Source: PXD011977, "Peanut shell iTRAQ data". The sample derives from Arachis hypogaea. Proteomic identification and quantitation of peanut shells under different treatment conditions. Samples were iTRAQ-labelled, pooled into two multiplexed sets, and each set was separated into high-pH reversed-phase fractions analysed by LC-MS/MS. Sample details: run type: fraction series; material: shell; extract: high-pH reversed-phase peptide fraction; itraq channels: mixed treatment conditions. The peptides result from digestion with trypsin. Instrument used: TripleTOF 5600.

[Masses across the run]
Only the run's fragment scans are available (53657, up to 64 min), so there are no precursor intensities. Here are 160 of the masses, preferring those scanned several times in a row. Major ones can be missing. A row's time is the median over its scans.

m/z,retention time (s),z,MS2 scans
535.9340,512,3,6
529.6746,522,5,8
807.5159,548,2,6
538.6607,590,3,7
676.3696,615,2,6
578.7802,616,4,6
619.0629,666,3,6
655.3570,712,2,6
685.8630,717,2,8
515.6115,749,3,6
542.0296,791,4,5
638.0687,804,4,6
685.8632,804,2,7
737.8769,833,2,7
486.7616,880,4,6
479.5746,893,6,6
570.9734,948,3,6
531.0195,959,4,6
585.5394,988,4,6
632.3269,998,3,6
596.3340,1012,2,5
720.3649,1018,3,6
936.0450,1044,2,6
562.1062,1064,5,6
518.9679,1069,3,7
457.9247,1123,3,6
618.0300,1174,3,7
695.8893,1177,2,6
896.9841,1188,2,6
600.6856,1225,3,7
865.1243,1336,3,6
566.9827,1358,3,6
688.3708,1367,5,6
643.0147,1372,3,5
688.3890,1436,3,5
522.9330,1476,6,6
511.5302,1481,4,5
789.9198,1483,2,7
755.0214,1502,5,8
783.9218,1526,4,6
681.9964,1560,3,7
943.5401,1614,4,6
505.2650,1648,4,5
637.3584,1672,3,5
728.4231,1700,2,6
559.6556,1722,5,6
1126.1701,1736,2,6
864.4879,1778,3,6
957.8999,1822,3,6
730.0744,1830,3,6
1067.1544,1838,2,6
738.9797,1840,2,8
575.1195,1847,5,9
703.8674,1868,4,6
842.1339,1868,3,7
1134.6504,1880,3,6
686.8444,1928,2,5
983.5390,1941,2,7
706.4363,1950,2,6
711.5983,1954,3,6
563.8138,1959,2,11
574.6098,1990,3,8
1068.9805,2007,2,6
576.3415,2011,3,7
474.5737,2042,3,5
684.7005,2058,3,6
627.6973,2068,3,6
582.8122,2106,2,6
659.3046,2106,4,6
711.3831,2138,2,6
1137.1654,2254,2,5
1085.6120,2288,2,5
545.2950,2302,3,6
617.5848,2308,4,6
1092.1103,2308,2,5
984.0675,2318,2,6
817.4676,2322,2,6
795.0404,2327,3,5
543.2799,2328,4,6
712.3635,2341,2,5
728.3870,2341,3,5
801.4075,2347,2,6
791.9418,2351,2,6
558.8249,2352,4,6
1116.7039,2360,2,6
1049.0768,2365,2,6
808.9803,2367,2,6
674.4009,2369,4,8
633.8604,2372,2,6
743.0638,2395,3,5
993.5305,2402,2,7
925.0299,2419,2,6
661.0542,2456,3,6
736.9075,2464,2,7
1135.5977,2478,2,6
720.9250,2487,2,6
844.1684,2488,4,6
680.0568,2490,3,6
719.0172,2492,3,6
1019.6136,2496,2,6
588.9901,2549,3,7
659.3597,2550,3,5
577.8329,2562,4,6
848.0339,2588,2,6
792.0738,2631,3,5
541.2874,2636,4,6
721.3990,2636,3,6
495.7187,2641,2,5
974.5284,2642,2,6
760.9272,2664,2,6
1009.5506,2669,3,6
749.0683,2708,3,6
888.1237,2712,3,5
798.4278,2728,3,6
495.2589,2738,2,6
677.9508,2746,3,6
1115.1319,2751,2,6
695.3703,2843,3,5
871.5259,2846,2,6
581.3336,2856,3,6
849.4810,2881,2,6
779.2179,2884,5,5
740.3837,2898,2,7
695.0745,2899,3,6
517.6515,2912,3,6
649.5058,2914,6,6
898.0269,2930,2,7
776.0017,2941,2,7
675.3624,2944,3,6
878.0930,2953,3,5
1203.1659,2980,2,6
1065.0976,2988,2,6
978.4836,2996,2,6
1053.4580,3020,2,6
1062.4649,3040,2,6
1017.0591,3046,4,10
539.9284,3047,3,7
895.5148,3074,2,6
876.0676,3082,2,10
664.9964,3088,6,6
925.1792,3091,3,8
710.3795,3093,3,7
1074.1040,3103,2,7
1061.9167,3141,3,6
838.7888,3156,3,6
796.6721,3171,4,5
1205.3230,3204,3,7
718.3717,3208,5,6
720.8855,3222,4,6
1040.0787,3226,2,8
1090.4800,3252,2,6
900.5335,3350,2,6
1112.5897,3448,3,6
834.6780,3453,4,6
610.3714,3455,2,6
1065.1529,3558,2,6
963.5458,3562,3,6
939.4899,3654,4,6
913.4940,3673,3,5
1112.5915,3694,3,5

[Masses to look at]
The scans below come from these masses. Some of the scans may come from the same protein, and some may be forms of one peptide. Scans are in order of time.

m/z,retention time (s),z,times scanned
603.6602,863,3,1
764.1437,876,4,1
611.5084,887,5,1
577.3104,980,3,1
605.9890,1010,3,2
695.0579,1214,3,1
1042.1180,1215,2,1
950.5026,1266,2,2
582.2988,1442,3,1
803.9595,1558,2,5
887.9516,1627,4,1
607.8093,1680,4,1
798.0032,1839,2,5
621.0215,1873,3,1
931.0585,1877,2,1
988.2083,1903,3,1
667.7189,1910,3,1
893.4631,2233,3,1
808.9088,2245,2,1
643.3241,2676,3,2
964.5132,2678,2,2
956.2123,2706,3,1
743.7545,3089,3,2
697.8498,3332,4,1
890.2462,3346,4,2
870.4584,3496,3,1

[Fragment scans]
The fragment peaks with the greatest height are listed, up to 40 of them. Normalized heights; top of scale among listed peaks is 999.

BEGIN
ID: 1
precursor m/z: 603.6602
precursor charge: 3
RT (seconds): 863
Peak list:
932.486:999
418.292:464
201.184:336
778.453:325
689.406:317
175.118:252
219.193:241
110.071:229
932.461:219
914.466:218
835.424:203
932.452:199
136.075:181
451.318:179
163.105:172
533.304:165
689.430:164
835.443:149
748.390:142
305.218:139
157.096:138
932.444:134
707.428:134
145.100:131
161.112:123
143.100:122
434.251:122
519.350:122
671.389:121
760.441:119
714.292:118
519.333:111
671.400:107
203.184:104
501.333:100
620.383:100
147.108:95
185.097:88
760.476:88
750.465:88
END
Peak annotations:
  175.12 y(1)
  533.30 y(5)
  748.39 y(7)
  835.42 y(8)
  932.49 y(9)
  418.29 b(1)
  519.35 b(2)
  620.38 b(3)
  707.43 b(4)
  778.45 b(5)
  914.47 y(9)-H2O
  501.33 b(2)-H2O
  689.41 b(4)-H2O
  760.44 b(5)-H2O
  750.47 a(5)
Putative IDs:
#1 [iTRAQ8plex]-LTTSAVPSSQSLASR - almost certain
From: Protein transport protein Sec24-like (Ahy_B06g080897, A0A444YJC7)

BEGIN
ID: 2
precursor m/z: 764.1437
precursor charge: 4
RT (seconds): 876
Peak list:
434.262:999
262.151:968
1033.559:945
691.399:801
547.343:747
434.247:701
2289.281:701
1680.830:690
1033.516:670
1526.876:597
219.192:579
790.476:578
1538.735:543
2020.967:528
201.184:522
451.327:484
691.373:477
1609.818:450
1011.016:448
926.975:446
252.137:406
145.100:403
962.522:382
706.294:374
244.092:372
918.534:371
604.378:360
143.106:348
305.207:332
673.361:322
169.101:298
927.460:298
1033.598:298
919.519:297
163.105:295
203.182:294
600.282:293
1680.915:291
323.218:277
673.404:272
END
Peak annotations:
  262.15 y(2)
  706.29 y(6)
  1609.82 y(12)
  1680.83 y(13)
  926.98 y(15)²⁺
  1011.02 y(17)²⁺
  434.26 b(1)
  547.34 b(2)
  691.40 b(4)
  790.48 b(5)
  918.53 b(6)
  1033.56 b(7)
  244.09 int. QD
Putative IDs:
#1 [iTRAQ8plex]-EIGSVQDPATAAASQANK[iTRAQ8plex]EEADSR - highly likely
From: RRM domain-containing protein (Ahy_B03g062276, A0A444ZTK8)

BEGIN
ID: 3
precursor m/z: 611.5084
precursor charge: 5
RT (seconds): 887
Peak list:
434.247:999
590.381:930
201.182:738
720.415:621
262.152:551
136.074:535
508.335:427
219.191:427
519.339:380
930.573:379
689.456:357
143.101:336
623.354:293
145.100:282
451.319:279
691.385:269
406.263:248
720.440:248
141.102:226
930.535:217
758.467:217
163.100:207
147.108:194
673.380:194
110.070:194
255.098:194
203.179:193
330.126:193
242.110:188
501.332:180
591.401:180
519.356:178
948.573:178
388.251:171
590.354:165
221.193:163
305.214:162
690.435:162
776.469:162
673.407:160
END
Peak annotations:
  262.15 y(2)
  434.25 b(1)
  691.39 b(4)
  673.38 b(4)-H2O
  406.26 a(1)
  519.34 a(2)
  305.21 tag ion
Putative IDs:
#1 [iTRAQ8plex]-EIGSVQDPATAAASQANK[iTRAQ8plex]EEADSR - about even
From: RRM domain-containing protein (Ahy_B03g062276, A0A444ZTK8), if the peptide is right

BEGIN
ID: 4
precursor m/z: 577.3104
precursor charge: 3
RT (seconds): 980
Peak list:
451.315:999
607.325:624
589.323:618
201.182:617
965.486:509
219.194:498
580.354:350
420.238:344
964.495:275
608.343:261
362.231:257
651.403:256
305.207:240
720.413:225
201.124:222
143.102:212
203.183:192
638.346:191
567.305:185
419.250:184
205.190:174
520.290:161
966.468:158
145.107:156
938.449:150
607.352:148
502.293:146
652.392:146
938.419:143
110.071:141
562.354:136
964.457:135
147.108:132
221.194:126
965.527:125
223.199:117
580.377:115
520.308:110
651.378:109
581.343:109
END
Peak annotations:
  451.32 y(1)
  420.24 b(1)
  567.31 b(2)
  638.35 b(3)
  938.45 b(6)
Putative IDs:
#1 [iTRAQ8plex]-DFAGQDIEVK[iTRAQ8plex] - highly likely
#2 [iTRAQ8plex]-DFAGQDIVEK[iTRAQ8plex] - less likely
These differ by one swap of neighbours.
From: BCNT-C domain-containing protein (Ahy_A01g001137, A0A445EMK3)

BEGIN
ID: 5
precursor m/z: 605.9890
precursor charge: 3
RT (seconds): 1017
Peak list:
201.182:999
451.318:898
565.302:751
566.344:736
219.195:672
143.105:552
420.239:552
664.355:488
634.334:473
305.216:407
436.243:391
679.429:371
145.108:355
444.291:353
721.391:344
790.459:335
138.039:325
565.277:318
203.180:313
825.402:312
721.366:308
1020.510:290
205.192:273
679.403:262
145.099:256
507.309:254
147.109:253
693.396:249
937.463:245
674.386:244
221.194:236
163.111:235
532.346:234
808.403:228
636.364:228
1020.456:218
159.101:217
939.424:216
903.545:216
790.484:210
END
Peak annotations:
  451.32 y(1)
  566.34 y(2)
  679.43 y(3)
  565.30 b(2)
  664.36 b(3)
  721.39 b(4)
  808.40 b(5)
  937.46 b(6)
  1020.51 b(7)-H2O
  636.36 a(3)
Putative IDs:
#1 [iTRAQ8plex]-MEVGSETVIDK[iTRAQ8plex] - almost certain
From: Hydroxymethylglutaryl-CoA synthase (Ahy_A05g022076, A0A445CZJ6)

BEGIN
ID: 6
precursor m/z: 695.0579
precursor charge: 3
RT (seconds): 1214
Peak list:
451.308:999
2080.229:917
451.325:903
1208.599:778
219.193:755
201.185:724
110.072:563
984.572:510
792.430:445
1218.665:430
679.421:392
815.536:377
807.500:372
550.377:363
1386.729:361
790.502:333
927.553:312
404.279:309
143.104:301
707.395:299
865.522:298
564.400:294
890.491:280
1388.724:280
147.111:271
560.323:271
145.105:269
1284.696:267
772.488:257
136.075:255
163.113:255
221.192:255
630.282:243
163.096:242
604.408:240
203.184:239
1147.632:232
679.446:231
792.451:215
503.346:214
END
Peak annotations:
  451.33 y(1)
  550.38 y(2)
  679.42 y(3)
  865.52 y(4)
  404.28 b(1)
  503.35 b(2)
  604.41 b(3)
  790.50 b(5)
  927.55 b(6)
  984.57 b(7)
  1147.63 b(8)
  1218.67 b(9)
  772.49 b(5)-H2O
  1386.73 b(10)-H2O
  110.07 imm(H)
  136.08 imm(Y)
Putative IDs:
#1 [iTRAQ8plex]-VVTVSHGYAWEVK[iTRAQ8plex] - almost certain
From: starch synthase (Ahy_A10g047675, A0A445B339)

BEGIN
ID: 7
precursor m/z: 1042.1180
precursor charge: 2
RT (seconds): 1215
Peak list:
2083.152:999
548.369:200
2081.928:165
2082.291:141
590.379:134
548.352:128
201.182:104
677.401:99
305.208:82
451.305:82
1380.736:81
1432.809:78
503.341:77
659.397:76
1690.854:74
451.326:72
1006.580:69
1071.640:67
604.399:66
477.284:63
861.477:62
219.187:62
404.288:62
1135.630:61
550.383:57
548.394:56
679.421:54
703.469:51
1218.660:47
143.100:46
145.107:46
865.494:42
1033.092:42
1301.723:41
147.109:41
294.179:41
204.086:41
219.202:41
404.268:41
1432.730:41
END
Same neutral mass as scan 6, at another charge and at about the same time. The peaks in common include that scan's b(1), b(2), b(3), b(9), y(1), y(2) and y(3).
Peak annotations:
  451.33 y(1)
  550.38 y(2)
  679.42 y(3)
  865.49 y(4)
  1380.74 y(9)
  404.29 b(1)
  503.34 b(2)
  604.40 b(3)
  703.47 b(4)
  1218.66 b(9)
  1033.09 precursor-H2O²⁺
Putative IDs:
#1 [iTRAQ8plex]-VVTVSHGYAWEVK[iTRAQ8plex] - almost certain
From: starch synthase (Ahy_A10g047675, A0A445B339)

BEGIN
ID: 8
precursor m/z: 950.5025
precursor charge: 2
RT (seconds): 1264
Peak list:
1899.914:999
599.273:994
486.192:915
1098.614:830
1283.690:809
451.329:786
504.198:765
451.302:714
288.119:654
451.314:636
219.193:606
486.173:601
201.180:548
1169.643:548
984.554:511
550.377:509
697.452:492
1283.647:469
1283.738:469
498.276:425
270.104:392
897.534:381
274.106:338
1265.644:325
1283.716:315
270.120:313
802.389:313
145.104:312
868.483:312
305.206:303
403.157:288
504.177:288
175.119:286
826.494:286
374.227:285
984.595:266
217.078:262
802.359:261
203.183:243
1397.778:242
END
Peak annotations:
  451.31 y(1)
  550.38 y(2)
  697.45 y(3)
  826.49 y(4)
  897.53 y(5)
  984.55 y(6)
  1098.61 y(7)
  1169.64 y(8)
  1283.69 y(9)
  217.08 b(2)
  288.12 b(3)
  504.20 b(5)
  802.36 b(8)
  270.10 b(3)-H2O
  486.19 b(5)-H2O
  599.27 b(6)-H2O
Putative IDs:
#1 [Acetyl]-SSADTINANSAEFVK[iTRAQ8plex] - almost certain
From: BCNT-C domain-containing protein (Ahy_A01g001137, A0A445EMK3)

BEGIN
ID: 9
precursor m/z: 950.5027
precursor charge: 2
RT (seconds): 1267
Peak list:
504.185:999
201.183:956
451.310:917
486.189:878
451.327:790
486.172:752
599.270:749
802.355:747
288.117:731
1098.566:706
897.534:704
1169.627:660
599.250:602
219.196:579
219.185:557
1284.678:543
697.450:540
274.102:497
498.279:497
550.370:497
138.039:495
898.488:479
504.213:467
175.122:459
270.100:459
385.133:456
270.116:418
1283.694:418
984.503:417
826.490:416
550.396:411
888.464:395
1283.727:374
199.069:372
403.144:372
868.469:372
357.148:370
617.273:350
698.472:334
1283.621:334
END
Same precursor as scan 8 and at about the same time. The peaks in common include that scan's b(5), b(8), y(1), y(3), y(4), y(5), y(8) and y(9).
Peak annotations:
  451.31 y(1)
  550.40 y(2)
  697.45 y(3)
  826.49 y(4)
  897.53 y(5)
  1169.63 y(8)
  1283.69 y(9)
  288.12 b(3)
  403.14 b(4)
  504.19 b(5)
  617.27 b(6)
  802.36 b(8)
  199.07 b(2)-H2O
  385.13 b(4)-H2O
  486.19 b(5)-H2O
  599.27 b(6)-H2O
  274.10 int. SAD
Putative IDs:
#1 [Acetyl]-SSADTINANSAEFVK[iTRAQ8plex] - almost certain
From: BCNT-C domain-containing protein (Ahy_A01g001137, A0A445EMK3)

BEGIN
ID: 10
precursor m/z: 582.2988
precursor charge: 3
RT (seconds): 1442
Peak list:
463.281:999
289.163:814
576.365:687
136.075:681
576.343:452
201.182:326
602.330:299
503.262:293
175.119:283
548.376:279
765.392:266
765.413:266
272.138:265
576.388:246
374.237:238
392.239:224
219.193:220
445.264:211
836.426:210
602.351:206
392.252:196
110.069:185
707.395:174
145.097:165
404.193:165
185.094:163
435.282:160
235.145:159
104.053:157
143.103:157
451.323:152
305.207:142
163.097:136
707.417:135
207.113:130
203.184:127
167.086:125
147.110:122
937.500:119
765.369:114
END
Peak annotations:
  175.12 y(1)
  289.16 y(2)
  404.19 y(3)
  503.26 y(4)
  602.33 y(5)
  765.39 y(6)
  836.43 y(7)
  392.24 b(1)
  463.28 b(2)
  576.37 b(3)
  707.42 b(4)
  272.14 y(2)-NH3
  445.26 b(2)-H2O
  435.28 a(2)
  548.38 a(3)
  104.05 imm(M)
  136.08 imm(Y)
Putative IDs:
#1 [iTRAQ8plex]-SALMTTAYVVDNR - almost certain
From: Subtilisin-like protease SBT1.5 (Ahy_B02g057863, A0A445ADC0)

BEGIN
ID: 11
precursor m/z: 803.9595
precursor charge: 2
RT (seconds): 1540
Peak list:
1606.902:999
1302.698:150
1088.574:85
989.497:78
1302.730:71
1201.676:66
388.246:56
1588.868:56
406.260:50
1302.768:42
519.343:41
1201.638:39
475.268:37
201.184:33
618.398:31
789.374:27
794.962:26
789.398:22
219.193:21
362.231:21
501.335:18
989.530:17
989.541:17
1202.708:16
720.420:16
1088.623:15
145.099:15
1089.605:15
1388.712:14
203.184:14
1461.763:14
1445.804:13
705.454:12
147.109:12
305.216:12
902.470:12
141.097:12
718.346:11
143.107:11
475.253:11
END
Peak annotations:
  475.27 y(5)
  718.35 y(7)
  789.37 y(8)
  902.47 y(9)
  989.50 y(10)
  1088.57 y(11)
  1201.64 y(12)
  406.26 b(1)
  519.34 b(2)
  705.45 b(4)
  501.34 b(2)-H2O
  794.96 precursor-H2O²⁺
  1606.90 precursor
Putative IDs:
#1 [iTRAQ8plex]-TIVSLANEAATGR - almost certain
From: Leucine aminopeptidase (Ahy_B09g099503, A0A444XUU8)

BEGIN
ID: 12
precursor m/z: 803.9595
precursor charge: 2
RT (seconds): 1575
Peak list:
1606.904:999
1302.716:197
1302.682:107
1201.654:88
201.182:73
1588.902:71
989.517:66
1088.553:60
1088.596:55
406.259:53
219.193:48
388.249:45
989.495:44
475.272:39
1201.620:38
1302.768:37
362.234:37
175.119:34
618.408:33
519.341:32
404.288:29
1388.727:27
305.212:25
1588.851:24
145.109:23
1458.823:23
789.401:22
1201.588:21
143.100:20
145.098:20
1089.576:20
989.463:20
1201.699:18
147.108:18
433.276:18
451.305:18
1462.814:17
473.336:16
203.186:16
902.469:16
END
The same precursor as scan 11. The peaks in common include scan 11's b(1), b(2), y(5), y(9), y(10), y(11) and y(12).
Peak annotations:
  175.12 y(1)
  475.27 y(5)
  902.47 y(9)
  989.50 y(10)
  1088.55 y(11)
  1201.65 y(12)
  406.26 b(1)
  519.34 b(2)
  618.41 b(3)
  1606.90 precursor
  305.21 tag ion
Putative IDs:
#1 [iTRAQ8plex]-TIVSLANEAATGR - almost certain
From: Leucine aminopeptidase (Ahy_B09g099503, A0A444XUU8)

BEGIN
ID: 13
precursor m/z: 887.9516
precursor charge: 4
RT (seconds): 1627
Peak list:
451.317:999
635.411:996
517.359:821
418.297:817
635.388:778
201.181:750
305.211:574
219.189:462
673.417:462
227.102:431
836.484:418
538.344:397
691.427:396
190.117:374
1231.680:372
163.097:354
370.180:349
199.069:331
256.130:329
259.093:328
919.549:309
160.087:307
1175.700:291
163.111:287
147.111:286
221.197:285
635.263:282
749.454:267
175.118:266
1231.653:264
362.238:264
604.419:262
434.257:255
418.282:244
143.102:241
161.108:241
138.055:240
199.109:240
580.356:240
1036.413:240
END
Peak annotations:
  451.32 y(1)
  538.34 y(2)
  635.41 y(3)
  749.45 y(4)
  836.48 y(5)
  418.30 b(1)
  517.36 b(2)
  691.43 b(4)
  919.55 b(6)
  673.42 b(4)-H2O
  1231.65 b(9)-H2O
  305.21 tag ion
Putative IDs:
#1 [iTRAQ8plex]-LVSSIDNDTIPESEGYGSNDESVSNPSK[iTRAQ8plex] - highly likely
From: starch synthase (Ahy_A10g047675, A0A445B339)

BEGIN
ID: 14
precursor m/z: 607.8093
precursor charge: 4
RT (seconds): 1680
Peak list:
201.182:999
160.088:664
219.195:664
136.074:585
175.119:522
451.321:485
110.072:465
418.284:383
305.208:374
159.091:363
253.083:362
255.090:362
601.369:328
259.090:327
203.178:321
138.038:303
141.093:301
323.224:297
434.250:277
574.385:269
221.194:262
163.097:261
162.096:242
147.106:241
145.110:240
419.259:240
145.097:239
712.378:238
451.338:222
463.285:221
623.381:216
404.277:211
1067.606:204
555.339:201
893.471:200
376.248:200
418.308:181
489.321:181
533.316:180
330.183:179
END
Peak annotations: -
Putative IDs: no reliable match

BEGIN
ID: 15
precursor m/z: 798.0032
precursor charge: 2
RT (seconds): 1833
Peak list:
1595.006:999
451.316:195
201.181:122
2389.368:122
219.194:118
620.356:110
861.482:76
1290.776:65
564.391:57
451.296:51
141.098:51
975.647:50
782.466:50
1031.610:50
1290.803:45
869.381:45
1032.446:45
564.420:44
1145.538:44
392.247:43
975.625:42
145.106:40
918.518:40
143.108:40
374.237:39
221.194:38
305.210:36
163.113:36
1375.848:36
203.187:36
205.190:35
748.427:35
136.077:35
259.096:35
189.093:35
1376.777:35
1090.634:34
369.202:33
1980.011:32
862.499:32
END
Peak annotations:
  451.32 y(1)
  564.39 y(2)
  975.65 y(7)
  392.25 b(1)
  620.36 b(3)
  748.43 b(5)
  861.48 b(6)
  918.52 b(7)
  1031.61 b(8)
  451.30 y(6)-NH3²⁺
  1595.01 precursor
  305.21 tag ion
Putative IDs:
#1 [iTRAQ8plex]-SIDGALGILK[iTRAQ8plex] - almost certain
From: NAD-dependent epimerase/dehydratase domain-containing protein (Ahy_B04g071693, A0A444ZLA6)

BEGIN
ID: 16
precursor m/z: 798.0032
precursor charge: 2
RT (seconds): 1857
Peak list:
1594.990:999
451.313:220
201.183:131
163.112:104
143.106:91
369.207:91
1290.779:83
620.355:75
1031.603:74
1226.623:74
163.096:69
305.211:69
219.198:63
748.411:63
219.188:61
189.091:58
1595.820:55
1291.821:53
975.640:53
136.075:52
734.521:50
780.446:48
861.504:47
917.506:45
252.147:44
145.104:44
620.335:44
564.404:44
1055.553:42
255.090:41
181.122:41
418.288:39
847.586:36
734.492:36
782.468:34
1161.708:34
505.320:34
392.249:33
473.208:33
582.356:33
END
The same precursor as scan 15 and at about the same time. Recurring here: that scan's b(1), b(3), b(5), b(8), y(1), y(2) and y(7).
Peak annotations:
  451.31 y(1)
  564.40 y(2)
  734.52 y(4)
  847.59 y(5)
  975.64 y(7)
  392.25 b(1)
  505.32 b(2)
  620.36 b(3)
  748.41 b(5)
  861.50 b(6)
  1031.60 b(8)
  1594.99 precursor
  305.21 tag ion
Putative IDs:
#1 [iTRAQ8plex]-SIDGALGILK[iTRAQ8plex] - almost certain
From: NAD-dependent epimerase/dehydratase domain-containing protein (Ahy_B04g071693, A0A444ZLA6)

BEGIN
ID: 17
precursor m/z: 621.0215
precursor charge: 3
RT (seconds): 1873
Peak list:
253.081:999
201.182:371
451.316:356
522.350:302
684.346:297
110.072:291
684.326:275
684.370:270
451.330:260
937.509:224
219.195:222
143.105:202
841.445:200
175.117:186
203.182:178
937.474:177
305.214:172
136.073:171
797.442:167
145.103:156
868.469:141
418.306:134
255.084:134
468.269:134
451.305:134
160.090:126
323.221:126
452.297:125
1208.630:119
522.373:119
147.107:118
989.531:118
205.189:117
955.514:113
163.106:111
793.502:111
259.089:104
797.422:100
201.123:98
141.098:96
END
Peak annotations:
  451.32 y(1)
  522.35 y(2)
  793.50 y(5)
  468.27 b(1)
  684.35 b(3)
  797.44 b(4)
  868.47 b(5)
  955.51 b(6)
  937.51 b(6)-H2O
  1208.63 b(9)-H2O
  136.07 imm(Y)
Putative IDs:
#1 [iTRAQ8plex]-YTDIASLGTLAK[iTRAQ8plex] - almost certain
From: Protein transport protein Sec24-like (Ahy_B06g080897, A0A444YJC7)

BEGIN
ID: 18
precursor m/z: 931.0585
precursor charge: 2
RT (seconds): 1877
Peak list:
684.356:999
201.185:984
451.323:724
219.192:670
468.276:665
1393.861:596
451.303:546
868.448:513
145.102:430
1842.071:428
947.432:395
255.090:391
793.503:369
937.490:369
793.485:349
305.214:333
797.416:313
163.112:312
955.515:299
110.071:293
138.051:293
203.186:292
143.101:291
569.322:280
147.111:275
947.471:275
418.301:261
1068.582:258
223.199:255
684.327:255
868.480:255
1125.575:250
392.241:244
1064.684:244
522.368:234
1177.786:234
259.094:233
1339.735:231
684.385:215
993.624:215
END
Same neutral mass as scan 17, in a different charge state and at about the same time. Shared peaks include scan 17's b(1), b(3), b(5), b(6), y(1) and y(5).
Peak annotations:
  451.32 y(1)
  793.50 y(5)
  993.62 y(7)
  468.28 b(1)
  569.32 b(2)
  684.36 b(3)
  868.48 b(5)
  955.52 b(6)
  1068.58 b(7)
  1339.74 b(10)
  937.49 b(6)-H2O
  305.21 tag ion
Putative IDs:
#1 [iTRAQ8plex]-YTDIASLGTLAK[iTRAQ8plex] - almost certain
From: Protein transport protein Sec24-like (Ahy_B06g080897, A0A444YJC7)

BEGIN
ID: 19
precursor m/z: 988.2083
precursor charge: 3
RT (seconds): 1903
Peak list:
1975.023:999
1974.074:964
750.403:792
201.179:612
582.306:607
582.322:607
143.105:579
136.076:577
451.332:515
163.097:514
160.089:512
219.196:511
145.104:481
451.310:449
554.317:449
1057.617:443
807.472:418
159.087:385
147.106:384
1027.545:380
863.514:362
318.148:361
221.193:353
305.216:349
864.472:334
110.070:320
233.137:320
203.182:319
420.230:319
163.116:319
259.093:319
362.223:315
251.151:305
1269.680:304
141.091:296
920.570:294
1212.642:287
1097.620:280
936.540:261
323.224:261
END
Peak annotations:
  451.31 y(1)
  807.47 y(5)
  920.57 y(6)
  1057.62 y(7)
  582.32 b(3)
  750.40 b(5)
  1212.64 b(9)
  554.32 a(3)
  110.07 imm(H)
  136.08 imm(Y)
Putative IDs:
#1 [iTRAQ8plex]-GGYPALYADGYGPYGVHLGAVEK[iTRAQ8plex] - highly likely
From: Protein FLX-like (Ahy_A08g038945, A0A445BV53)

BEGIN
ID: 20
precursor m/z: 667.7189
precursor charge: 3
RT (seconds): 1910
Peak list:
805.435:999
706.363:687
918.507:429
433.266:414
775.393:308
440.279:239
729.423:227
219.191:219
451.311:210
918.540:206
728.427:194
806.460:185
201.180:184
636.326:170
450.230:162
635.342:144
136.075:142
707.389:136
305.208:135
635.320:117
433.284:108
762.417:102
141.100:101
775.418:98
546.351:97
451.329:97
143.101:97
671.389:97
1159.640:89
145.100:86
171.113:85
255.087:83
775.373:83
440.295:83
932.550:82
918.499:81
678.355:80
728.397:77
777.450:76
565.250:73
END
Peak annotations: -
Putative IDs: unidentified

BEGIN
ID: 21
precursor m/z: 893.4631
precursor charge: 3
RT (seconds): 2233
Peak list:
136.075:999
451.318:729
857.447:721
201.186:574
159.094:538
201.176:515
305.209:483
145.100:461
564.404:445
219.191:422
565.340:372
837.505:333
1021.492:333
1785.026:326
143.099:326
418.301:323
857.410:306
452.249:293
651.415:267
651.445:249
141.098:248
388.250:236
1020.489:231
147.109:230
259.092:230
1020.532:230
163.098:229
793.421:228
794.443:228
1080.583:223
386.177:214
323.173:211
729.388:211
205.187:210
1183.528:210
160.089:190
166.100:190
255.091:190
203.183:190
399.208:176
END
Peak annotations:
  451.32 y(1)
  564.40 y(2)
  651.45 y(3)
  837.51 y(4)
  1080.58 y(6)
  452.25 b(1)
  565.34 b(2)
  857.45 b(4)
  1020.49 b(5)
  136.08 imm(Y)
  159.09 imm(W)
Putative IDs:
#1 [iTRAQ8plex]-M[Oxidation]IYEYYASGAEDQWSLK[iTRAQ8plex] - almost certain
From: (S)-2-hydroxy-acid oxidase (Ahy_B03g061888, A0A444ZSC4)

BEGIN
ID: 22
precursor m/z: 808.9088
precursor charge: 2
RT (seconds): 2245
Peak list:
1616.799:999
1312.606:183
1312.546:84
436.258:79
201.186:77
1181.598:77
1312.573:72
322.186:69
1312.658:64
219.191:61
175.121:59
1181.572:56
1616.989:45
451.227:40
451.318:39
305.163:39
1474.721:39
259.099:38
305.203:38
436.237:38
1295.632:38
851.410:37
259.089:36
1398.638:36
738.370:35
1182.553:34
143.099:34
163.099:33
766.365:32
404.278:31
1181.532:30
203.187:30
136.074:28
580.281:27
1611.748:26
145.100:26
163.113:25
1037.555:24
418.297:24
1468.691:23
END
Peak annotations:
  175.12 y(1)
  322.19 y(2)
  451.23 y(3)
  580.28 y(4)
  851.41 y(7)
  1181.57 y(10)
  436.26 b(1)
  1037.56 b(7)
  1295.63 b(9)
  305.16 y(2)-NH3
Putative IDs:
#1 [iTRAQ8plex]-MGSWLSAEEFR - almost certain
From: Protein kinase domain-containing protein (Ahy_A09g043944, A0A445BJA7)

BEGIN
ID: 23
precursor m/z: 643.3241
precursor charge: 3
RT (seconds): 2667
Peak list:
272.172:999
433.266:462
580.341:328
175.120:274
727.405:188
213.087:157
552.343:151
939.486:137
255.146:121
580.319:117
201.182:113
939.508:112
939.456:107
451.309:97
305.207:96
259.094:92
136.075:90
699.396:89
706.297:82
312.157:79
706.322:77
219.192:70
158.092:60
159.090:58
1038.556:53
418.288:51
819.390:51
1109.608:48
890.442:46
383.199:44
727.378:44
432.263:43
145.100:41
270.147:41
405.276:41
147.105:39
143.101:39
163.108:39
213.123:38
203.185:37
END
Peak annotations:
  175.12 y(1)
  272.17 y(2)
  706.32 y(6)
  819.39 y(7)
  890.44 y(8)
  433.27 b(1)
  580.34 b(2)
  727.41 b(3)
  939.49 b(5)
  1038.56 b(6)
  1109.61 b(7)
  158.09 y(1)-NH3
  255.15 y(2)-NH3
  405.28 a(1)
  552.34 a(2)
  213.09 int. PD
  312.16 int. PDV
Putative IDs:
#1 [iTRAQ8plex]-QFFPDVAIGFDDPR - almost certain
From: spermidine synthase (Ahy_A03g011065, A0A445DPG6)

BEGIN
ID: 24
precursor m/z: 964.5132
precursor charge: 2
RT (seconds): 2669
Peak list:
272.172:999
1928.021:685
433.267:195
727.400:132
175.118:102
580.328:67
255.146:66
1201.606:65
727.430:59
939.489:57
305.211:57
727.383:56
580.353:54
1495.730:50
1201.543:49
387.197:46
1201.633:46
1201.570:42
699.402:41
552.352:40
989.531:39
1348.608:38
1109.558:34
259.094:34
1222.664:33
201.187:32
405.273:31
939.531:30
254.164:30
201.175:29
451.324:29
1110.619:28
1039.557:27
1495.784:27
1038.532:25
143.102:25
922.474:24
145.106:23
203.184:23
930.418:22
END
Same neutral mass as scan 23, at another charge and at about the same time. Recurring here: scan 23's b(1), b(3), b(5), y(1) and y(2).
Peak annotations:
  175.12 y(1)
  272.17 y(2)
  387.20 y(3)
  1201.57 y(11)
  1495.73 y(13)
  433.27 b(1)
  727.40 b(3)
  939.49 b(5)
  1222.66 b(8)
  255.15 y(2)-NH3
  922.47 b(5)-NH3
  405.27 a(1)
  552.35 a(2)
  699.40 a(3)
  305.21 tag ion
Putative IDs:
#1 [iTRAQ8plex]-QFFPDVAIGFDDPR - almost certain
From: spermidine synthase (Ahy_A03g011065, A0A445DPG6)

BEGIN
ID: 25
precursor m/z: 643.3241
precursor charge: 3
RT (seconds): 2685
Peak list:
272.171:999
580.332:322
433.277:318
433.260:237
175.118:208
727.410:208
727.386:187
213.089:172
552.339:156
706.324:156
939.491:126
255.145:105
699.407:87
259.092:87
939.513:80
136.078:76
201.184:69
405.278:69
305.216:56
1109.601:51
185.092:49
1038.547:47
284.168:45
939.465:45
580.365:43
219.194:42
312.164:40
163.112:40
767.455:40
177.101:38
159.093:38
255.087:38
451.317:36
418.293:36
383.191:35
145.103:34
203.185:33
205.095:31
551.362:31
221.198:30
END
Same precursor as scan 23 and at about the same time. Recurring here: scan 23's b(2), b(3), b(5), b(6), b(7), y(1), y(2) and y(6).
Peak annotations:
  175.12 y(1)
  272.17 y(2)
  706.32 y(6)
  433.28 b(1)
  580.33 b(2)
  727.41 b(3)
  939.49 b(5)
  1038.55 b(6)
  1109.60 b(7)
  255.15 y(2)-NH3
  405.28 a(1)
  552.34 a(2)
  699.41 a(3)
  185.09 int. PD-CO
  213.09 int. PD
  383.19 int. PDVA
  305.22 tag ion
Putative IDs:
#1 [iTRAQ8plex]-QFFPDVAIGFDDPR - almost certain
From: spermidine synthase (Ahy_A03g011065, A0A445DPG6)

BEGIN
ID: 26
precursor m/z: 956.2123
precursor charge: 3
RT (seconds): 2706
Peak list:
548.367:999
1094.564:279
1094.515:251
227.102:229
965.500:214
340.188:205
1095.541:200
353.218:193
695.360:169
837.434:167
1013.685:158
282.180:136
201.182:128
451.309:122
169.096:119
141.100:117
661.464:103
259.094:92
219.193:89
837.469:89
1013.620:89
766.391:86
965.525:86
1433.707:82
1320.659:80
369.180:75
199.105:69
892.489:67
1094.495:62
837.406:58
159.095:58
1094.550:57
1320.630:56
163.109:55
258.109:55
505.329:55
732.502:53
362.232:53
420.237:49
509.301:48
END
Peak annotations:
  451.31 y(1)
  548.37 y(2)
  661.46 y(3)
  732.50 y(4)
  1013.69 y(7)
  362.23 b(1)
  509.30 b(2)
  695.36 b(4)
  766.39 b(5)
  837.43 b(6)
  965.50 b(7)
  1094.55 b(8)
  1320.63 b(10)
  1433.71 b(11)
  141.10 int. AP-CO
  169.10 int. AP
  199.11 int. EP-CO
  227.10 int. EP
  258.11 int. QE
  282.18 int. PAL
  353.22 int. APAL
Putative IDs:
#1 [iTRAQ8plex]-GFADAAQEPELFTTAPALAIPK[iTRAQ8plex] - almost certain
From: Uncharacterized protein (Ahy_A01g000656, A0A445EKU2)

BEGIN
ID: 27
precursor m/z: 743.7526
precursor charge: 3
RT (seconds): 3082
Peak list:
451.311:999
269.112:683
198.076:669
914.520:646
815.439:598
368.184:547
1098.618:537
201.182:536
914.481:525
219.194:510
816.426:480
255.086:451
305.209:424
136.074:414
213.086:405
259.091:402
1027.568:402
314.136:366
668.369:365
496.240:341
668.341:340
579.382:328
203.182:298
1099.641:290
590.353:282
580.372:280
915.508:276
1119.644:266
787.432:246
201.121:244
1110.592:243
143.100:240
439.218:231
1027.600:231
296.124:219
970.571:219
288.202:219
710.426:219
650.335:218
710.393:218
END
Peak annotations:
  451.31 y(1)
  580.37 y(2)
  1119.64 y(7)
  668.37 b(3)
  815.44 b(4)
  914.48 b(5)
  1110.59 b(7)
  650.34 b(3)-H2O
  305.21 tag ion
Putative IDs:
#1 [iTRAQ8plex]-FESFVPVPDTLLEK[iTRAQ8plex] - highly likely
From: Ubiquitin-like domain-containing protein (Ahy_A03g011105, A0A445DPL4)

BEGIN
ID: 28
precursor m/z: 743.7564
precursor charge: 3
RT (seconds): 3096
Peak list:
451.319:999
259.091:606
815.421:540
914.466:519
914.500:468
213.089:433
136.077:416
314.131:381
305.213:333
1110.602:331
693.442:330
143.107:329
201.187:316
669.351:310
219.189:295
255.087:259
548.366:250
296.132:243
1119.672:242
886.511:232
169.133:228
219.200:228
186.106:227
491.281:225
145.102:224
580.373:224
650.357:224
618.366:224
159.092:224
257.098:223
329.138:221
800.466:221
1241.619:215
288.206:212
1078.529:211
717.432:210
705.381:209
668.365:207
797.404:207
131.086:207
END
The same precursor as scan 27 and at about the same time. Shared peaks include that scan's b(3), b(4), b(5), b(7) and y(1).
Peak annotations:
  451.32 y(1)
  693.44 y(3)
  1119.67 y(7)
  668.37 b(3)
  815.42 b(4)
  914.50 b(5)
  1110.60 b(7)
  650.36 b(3)-H2O
  797.40 b(4)-H2O
  669.35 int. PDTLLE
  305.21 tag ion
Putative IDs:
#1 [iTRAQ8plex]-FESFVPVPDTLLEK[iTRAQ8plex] - highly likely
From: Ubiquitin-like domain-containing protein (Ahy_A03g011105, A0A445DPL4)

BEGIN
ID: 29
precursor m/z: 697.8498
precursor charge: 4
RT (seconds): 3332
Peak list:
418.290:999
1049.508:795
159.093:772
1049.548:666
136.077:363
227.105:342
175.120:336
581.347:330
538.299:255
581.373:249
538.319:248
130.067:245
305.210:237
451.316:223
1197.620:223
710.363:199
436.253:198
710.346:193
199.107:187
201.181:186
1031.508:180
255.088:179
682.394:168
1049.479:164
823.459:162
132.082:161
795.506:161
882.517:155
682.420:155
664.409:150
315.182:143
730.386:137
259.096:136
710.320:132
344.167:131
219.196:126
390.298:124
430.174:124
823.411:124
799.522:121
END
Peak annotations:
  175.12 y(1)
  538.30 y(4)
  710.35 y(6)
  1049.51 y(9)
  418.29 b(1)
  682.42 b(3)
  795.51 b(4)
  882.52 b(5)
  1197.62 b(8)
  1031.51 y(9)-H2O
  664.41 b(3)-H2O
  390.30 a(1)
  430.17 int. WEN
  136.08 imm(Y)
  159.09 imm(W)
  305.21 tag ion
Putative IDs:
#1 [iTRAQ8plex]-LYTLSADEWENIPEIGDYSLR - highly likely
From: Ubiquitin-like domain-containing protein (Ahy_A03g011105, A0A445DPL4)

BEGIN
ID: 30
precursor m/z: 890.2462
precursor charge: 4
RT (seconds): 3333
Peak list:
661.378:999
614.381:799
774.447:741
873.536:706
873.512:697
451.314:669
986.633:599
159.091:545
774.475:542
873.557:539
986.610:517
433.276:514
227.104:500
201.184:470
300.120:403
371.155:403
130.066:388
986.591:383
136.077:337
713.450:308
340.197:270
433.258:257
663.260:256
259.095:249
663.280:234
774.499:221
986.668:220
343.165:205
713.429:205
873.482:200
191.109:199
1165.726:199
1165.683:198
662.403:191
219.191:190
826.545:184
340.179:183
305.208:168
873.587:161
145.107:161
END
Peak annotations:
  451.31 y(1)
  614.38 y(2)
  713.45 y(3)
  826.55 y(4)
  1165.73 y(7)
  433.28 b(1)
  661.38 b(3)
  774.48 b(4)
  873.54 b(5)
  986.61 b(6)
  227.10 int. EP
  300.12 int. PSD
  371.16 int. PSDA
  663.26 int. PSDAYE
  136.08 imm(Y)
  159.09 imm(W)
Putative IDs:
#1 [iTRAQ8plex]-QIDLVLWTEGTGIPSDAYEPELIVYK[iTRAQ8plex] - highly likely
From: Leucine aminopeptidase (Ahy_B09g099503, A0A444XUU8)

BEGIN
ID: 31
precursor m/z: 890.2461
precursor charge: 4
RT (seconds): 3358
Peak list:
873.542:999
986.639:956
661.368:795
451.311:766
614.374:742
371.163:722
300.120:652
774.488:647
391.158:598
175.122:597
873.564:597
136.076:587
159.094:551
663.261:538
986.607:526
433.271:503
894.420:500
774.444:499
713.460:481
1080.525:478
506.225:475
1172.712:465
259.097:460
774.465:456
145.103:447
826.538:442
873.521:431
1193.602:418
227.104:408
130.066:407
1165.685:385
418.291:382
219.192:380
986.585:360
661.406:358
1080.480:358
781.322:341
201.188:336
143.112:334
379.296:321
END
Same precursor as scan 30 and at about the same time. Shared peaks include that scan's b(1), b(4), b(5), b(6), y(1), y(2), y(3) and y(4).
Peak annotations:
  451.31 y(1)
  614.37 y(2)
  713.46 y(3)
  826.54 y(4)
  1193.60 y(19)²⁺
  433.27 b(1)
  774.47 b(4)
  873.54 b(5)
  986.61 b(6)
  1172.71 b(7)
  300.12 int. PSD
  663.26 int. PSDAYE
  136.08 imm(Y)
  159.09 imm(W)
Putative IDs:
#1 [iTRAQ8plex]-QIDLVLWTEGTGIPSDAYEPELIVYK[iTRAQ8plex] - highly likely
From: Leucine aminopeptidase (Ahy_B09g099503, A0A444XUU8)

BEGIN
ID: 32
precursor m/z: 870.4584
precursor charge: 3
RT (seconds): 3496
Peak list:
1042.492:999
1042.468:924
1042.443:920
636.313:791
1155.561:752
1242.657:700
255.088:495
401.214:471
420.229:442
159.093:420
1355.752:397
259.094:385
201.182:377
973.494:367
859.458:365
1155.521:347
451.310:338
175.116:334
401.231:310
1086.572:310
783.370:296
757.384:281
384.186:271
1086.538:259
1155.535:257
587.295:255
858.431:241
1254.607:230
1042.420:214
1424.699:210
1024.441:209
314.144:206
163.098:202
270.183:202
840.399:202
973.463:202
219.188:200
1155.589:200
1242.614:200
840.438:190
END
Peak annotations:
  175.12 y(1)
  401.21 y(3)
  587.30 y(4)
  757.38 y(6)
  858.43 y(7)
  973.46 y(8)
  1086.57 y(9)
  1242.66 y(11)
  1355.75 y(12)
  420.23 b(1)
  636.31 b(3)
  783.37 b(4)
  840.40 b(5)
  1042.47 b(7)
  1155.54 b(8)
  1254.61 b(9)
  1424.70 b(11)
  384.19 y(3)-NH3
  840.44 y(7)-H2O
  1086.54 y(20)-H2O²⁺
  1024.44 b(7)-H2O
  159.09 imm(W)
Putative IDs:
#1 [iTRAQ8plex]-DTDFGSDLVIGVIDTGIWPER - almost certain
From: Subtilisin-like protease SBT1.5 (Ahy_B02g057863, A0A445ADC0)

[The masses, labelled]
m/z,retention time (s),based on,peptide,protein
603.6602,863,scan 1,[iTRAQ8plex]-LTTSAVPSSQSLASR,Protein transport protein Sec24-like (A0A444YJC7)
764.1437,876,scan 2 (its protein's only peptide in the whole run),[iTRAQ8plex]-EIGSVQDPATAAASQANK[iTRAQ8plex]EEADSR,RRM domain-containing protein (A0A444ZTK8) (rests on one peptide)
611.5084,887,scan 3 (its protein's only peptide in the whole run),[iTRAQ8plex]-EIGSVQDPATAAASQANK[iTRAQ8plex]EEADSR (uncertain),"RRM domain-containing protein (A0A444ZTK8), if the peptide is right (rests on one peptide)"
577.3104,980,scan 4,[iTRAQ8plex]-DFAGQDIEVK[iTRAQ8plex],BCNT-C domain-containing protein (A0A445EMK3)
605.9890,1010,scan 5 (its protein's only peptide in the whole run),[iTRAQ8plex]-MEVGSETVIDK[iTRAQ8plex],Hydroxymethylglutaryl-CoA synthase (A0A445CZJ6) (rests on one peptide)
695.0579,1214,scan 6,[iTRAQ8plex]-VVTVSHGYAWEVK[iTRAQ8plex],starch synthase (A0A445B339)
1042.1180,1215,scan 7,[iTRAQ8plex]-VVTVSHGYAWEVK[iTRAQ8plex],starch synthase (A0A445B339)
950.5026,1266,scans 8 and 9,[Acetyl]-SSADTINANSAEFVK[iTRAQ8plex],BCNT-C domain-containing protein (A0A445EMK3)
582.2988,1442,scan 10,[iTRAQ8plex]-SALMTTAYVVDNR,Subtilisin-like protease SBT1.5 (A0A445ADC0)
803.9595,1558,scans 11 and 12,[iTRAQ8plex]-TIVSLANEAATGR,Leucine aminopeptidase (A0A444XUU8)
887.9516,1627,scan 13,[iTRAQ8plex]-LVSSIDNDTIPESEGYGSNDESVSNPSK[iTRAQ8plex],starch synthase (A0A445B339)
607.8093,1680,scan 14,unknown,-
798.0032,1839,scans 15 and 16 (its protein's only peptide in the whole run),[iTRAQ8plex]-SIDGALGILK[iTRAQ8plex],NAD-dependent epimerase/dehydratase domain-containing protein (A0A444ZLA6) (rests on one peptide)
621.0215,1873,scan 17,[iTRAQ8plex]-YTDIASLGTLAK[iTRAQ8plex],Protein transport protein Sec24-like (A0A444YJC7)
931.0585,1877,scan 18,[iTRAQ8plex]-YTDIASLGTLAK[iTRAQ8plex],Protein transport protein Sec24-like (A0A444YJC7)
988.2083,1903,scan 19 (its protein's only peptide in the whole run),[iTRAQ8plex]-GGYPALYADGYGPYGVHLGAVEK[iTRAQ8plex],Protein FLX-like (A0A445BV53) (rests on one peptide)
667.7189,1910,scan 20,unknown,-
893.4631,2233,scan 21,[iTRAQ8plex]-M[Oxidation]IYEYYASGAEDQWSLK[iTRAQ8plex],(S)-2-hydroxy-acid oxidase (A0A444ZSC4)
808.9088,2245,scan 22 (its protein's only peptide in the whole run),[iTRAQ8plex]-MGSWLSAEEFR,Protein kinase domain-containing protein (A0A445BJA7) (rests on one peptide)
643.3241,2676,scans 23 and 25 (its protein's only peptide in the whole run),[iTRAQ8plex]-QFFPDVAIGFDDPR,spermidine synthase (A0A445DPG6) (rests on one peptide)
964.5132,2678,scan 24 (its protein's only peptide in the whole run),[iTRAQ8plex]-QFFPDVAIGFDDPR,spermidine synthase (A0A445DPG6) (rests on one peptide)
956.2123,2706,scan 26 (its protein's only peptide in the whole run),[iTRAQ8plex]-GFADAAQEPELFTTAPALAIPK[iTRAQ8plex],Uncharacterized protein (A0A445EKU2) (rests on one peptide)
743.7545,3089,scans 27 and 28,[iTRAQ8plex]-FESFVPVPDTLLEK[iTRAQ8plex],Ubiquitin-like domain-containing protein (A0A445DPL4)
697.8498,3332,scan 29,[iTRAQ8plex]-LYTLSADEWENIPEIGDYSLR,Ubiquitin-like domain-containing protein (A0A445DPL4)
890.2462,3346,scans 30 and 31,[iTRAQ8plex]-QIDLVLWTEGTGIPSDAYEPELIVYK[iTRAQ8plex],Leucine aminopeptidase (A0A444XUU8)
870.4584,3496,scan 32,[iTRAQ8plex]-DTDFGSDLVIGVIDTGIWPER,Subtilisin-like protease SBT1.5 (A0A445ADC0)

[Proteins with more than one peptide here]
- Scans 1, 17 and 18: 2 peptides of Protein transport protein Sec24-like (Ahy_B06g080897, A0A444YJC7). These scans cover residues 302-316 and 619-630 of its 1011 residues.
- Scans 4, 8 and 9: 2 peptides of BCNT-C domain-containing protein (Ahy_A01g001137, A0A445EMK3). These scans cover residues 2-16 and 141-150 of its 257 residues.
- Scans 6, 7 and 13: 2 peptides of starch synthase (Ahy_A10g047675, A0A445B339). These scans cover residues 126-153 and 486-498 of its 759 residues.
- Scans 10 and 32: 2 peptides of Subtilisin-like protease SBT1.5 (Ahy_B02g057863, A0A445ADC0). These scans cover residues 142-162 and 601-613 of its 802 residues.
- Scans 11, 12, 30 and 31: 2 peptides of Leucine aminopeptidase (Ahy_B09g099503, A0A444XUU8). These scans cover residues 445-483 of its 609 residues.
- Scans 27, 28 and 29: 2 peptides of Ubiquitin-like domain-containing protein (Ahy_A03g011105, A0A445DPL4). These scans cover residues 242-262 and 268-281 of its 1037 residues.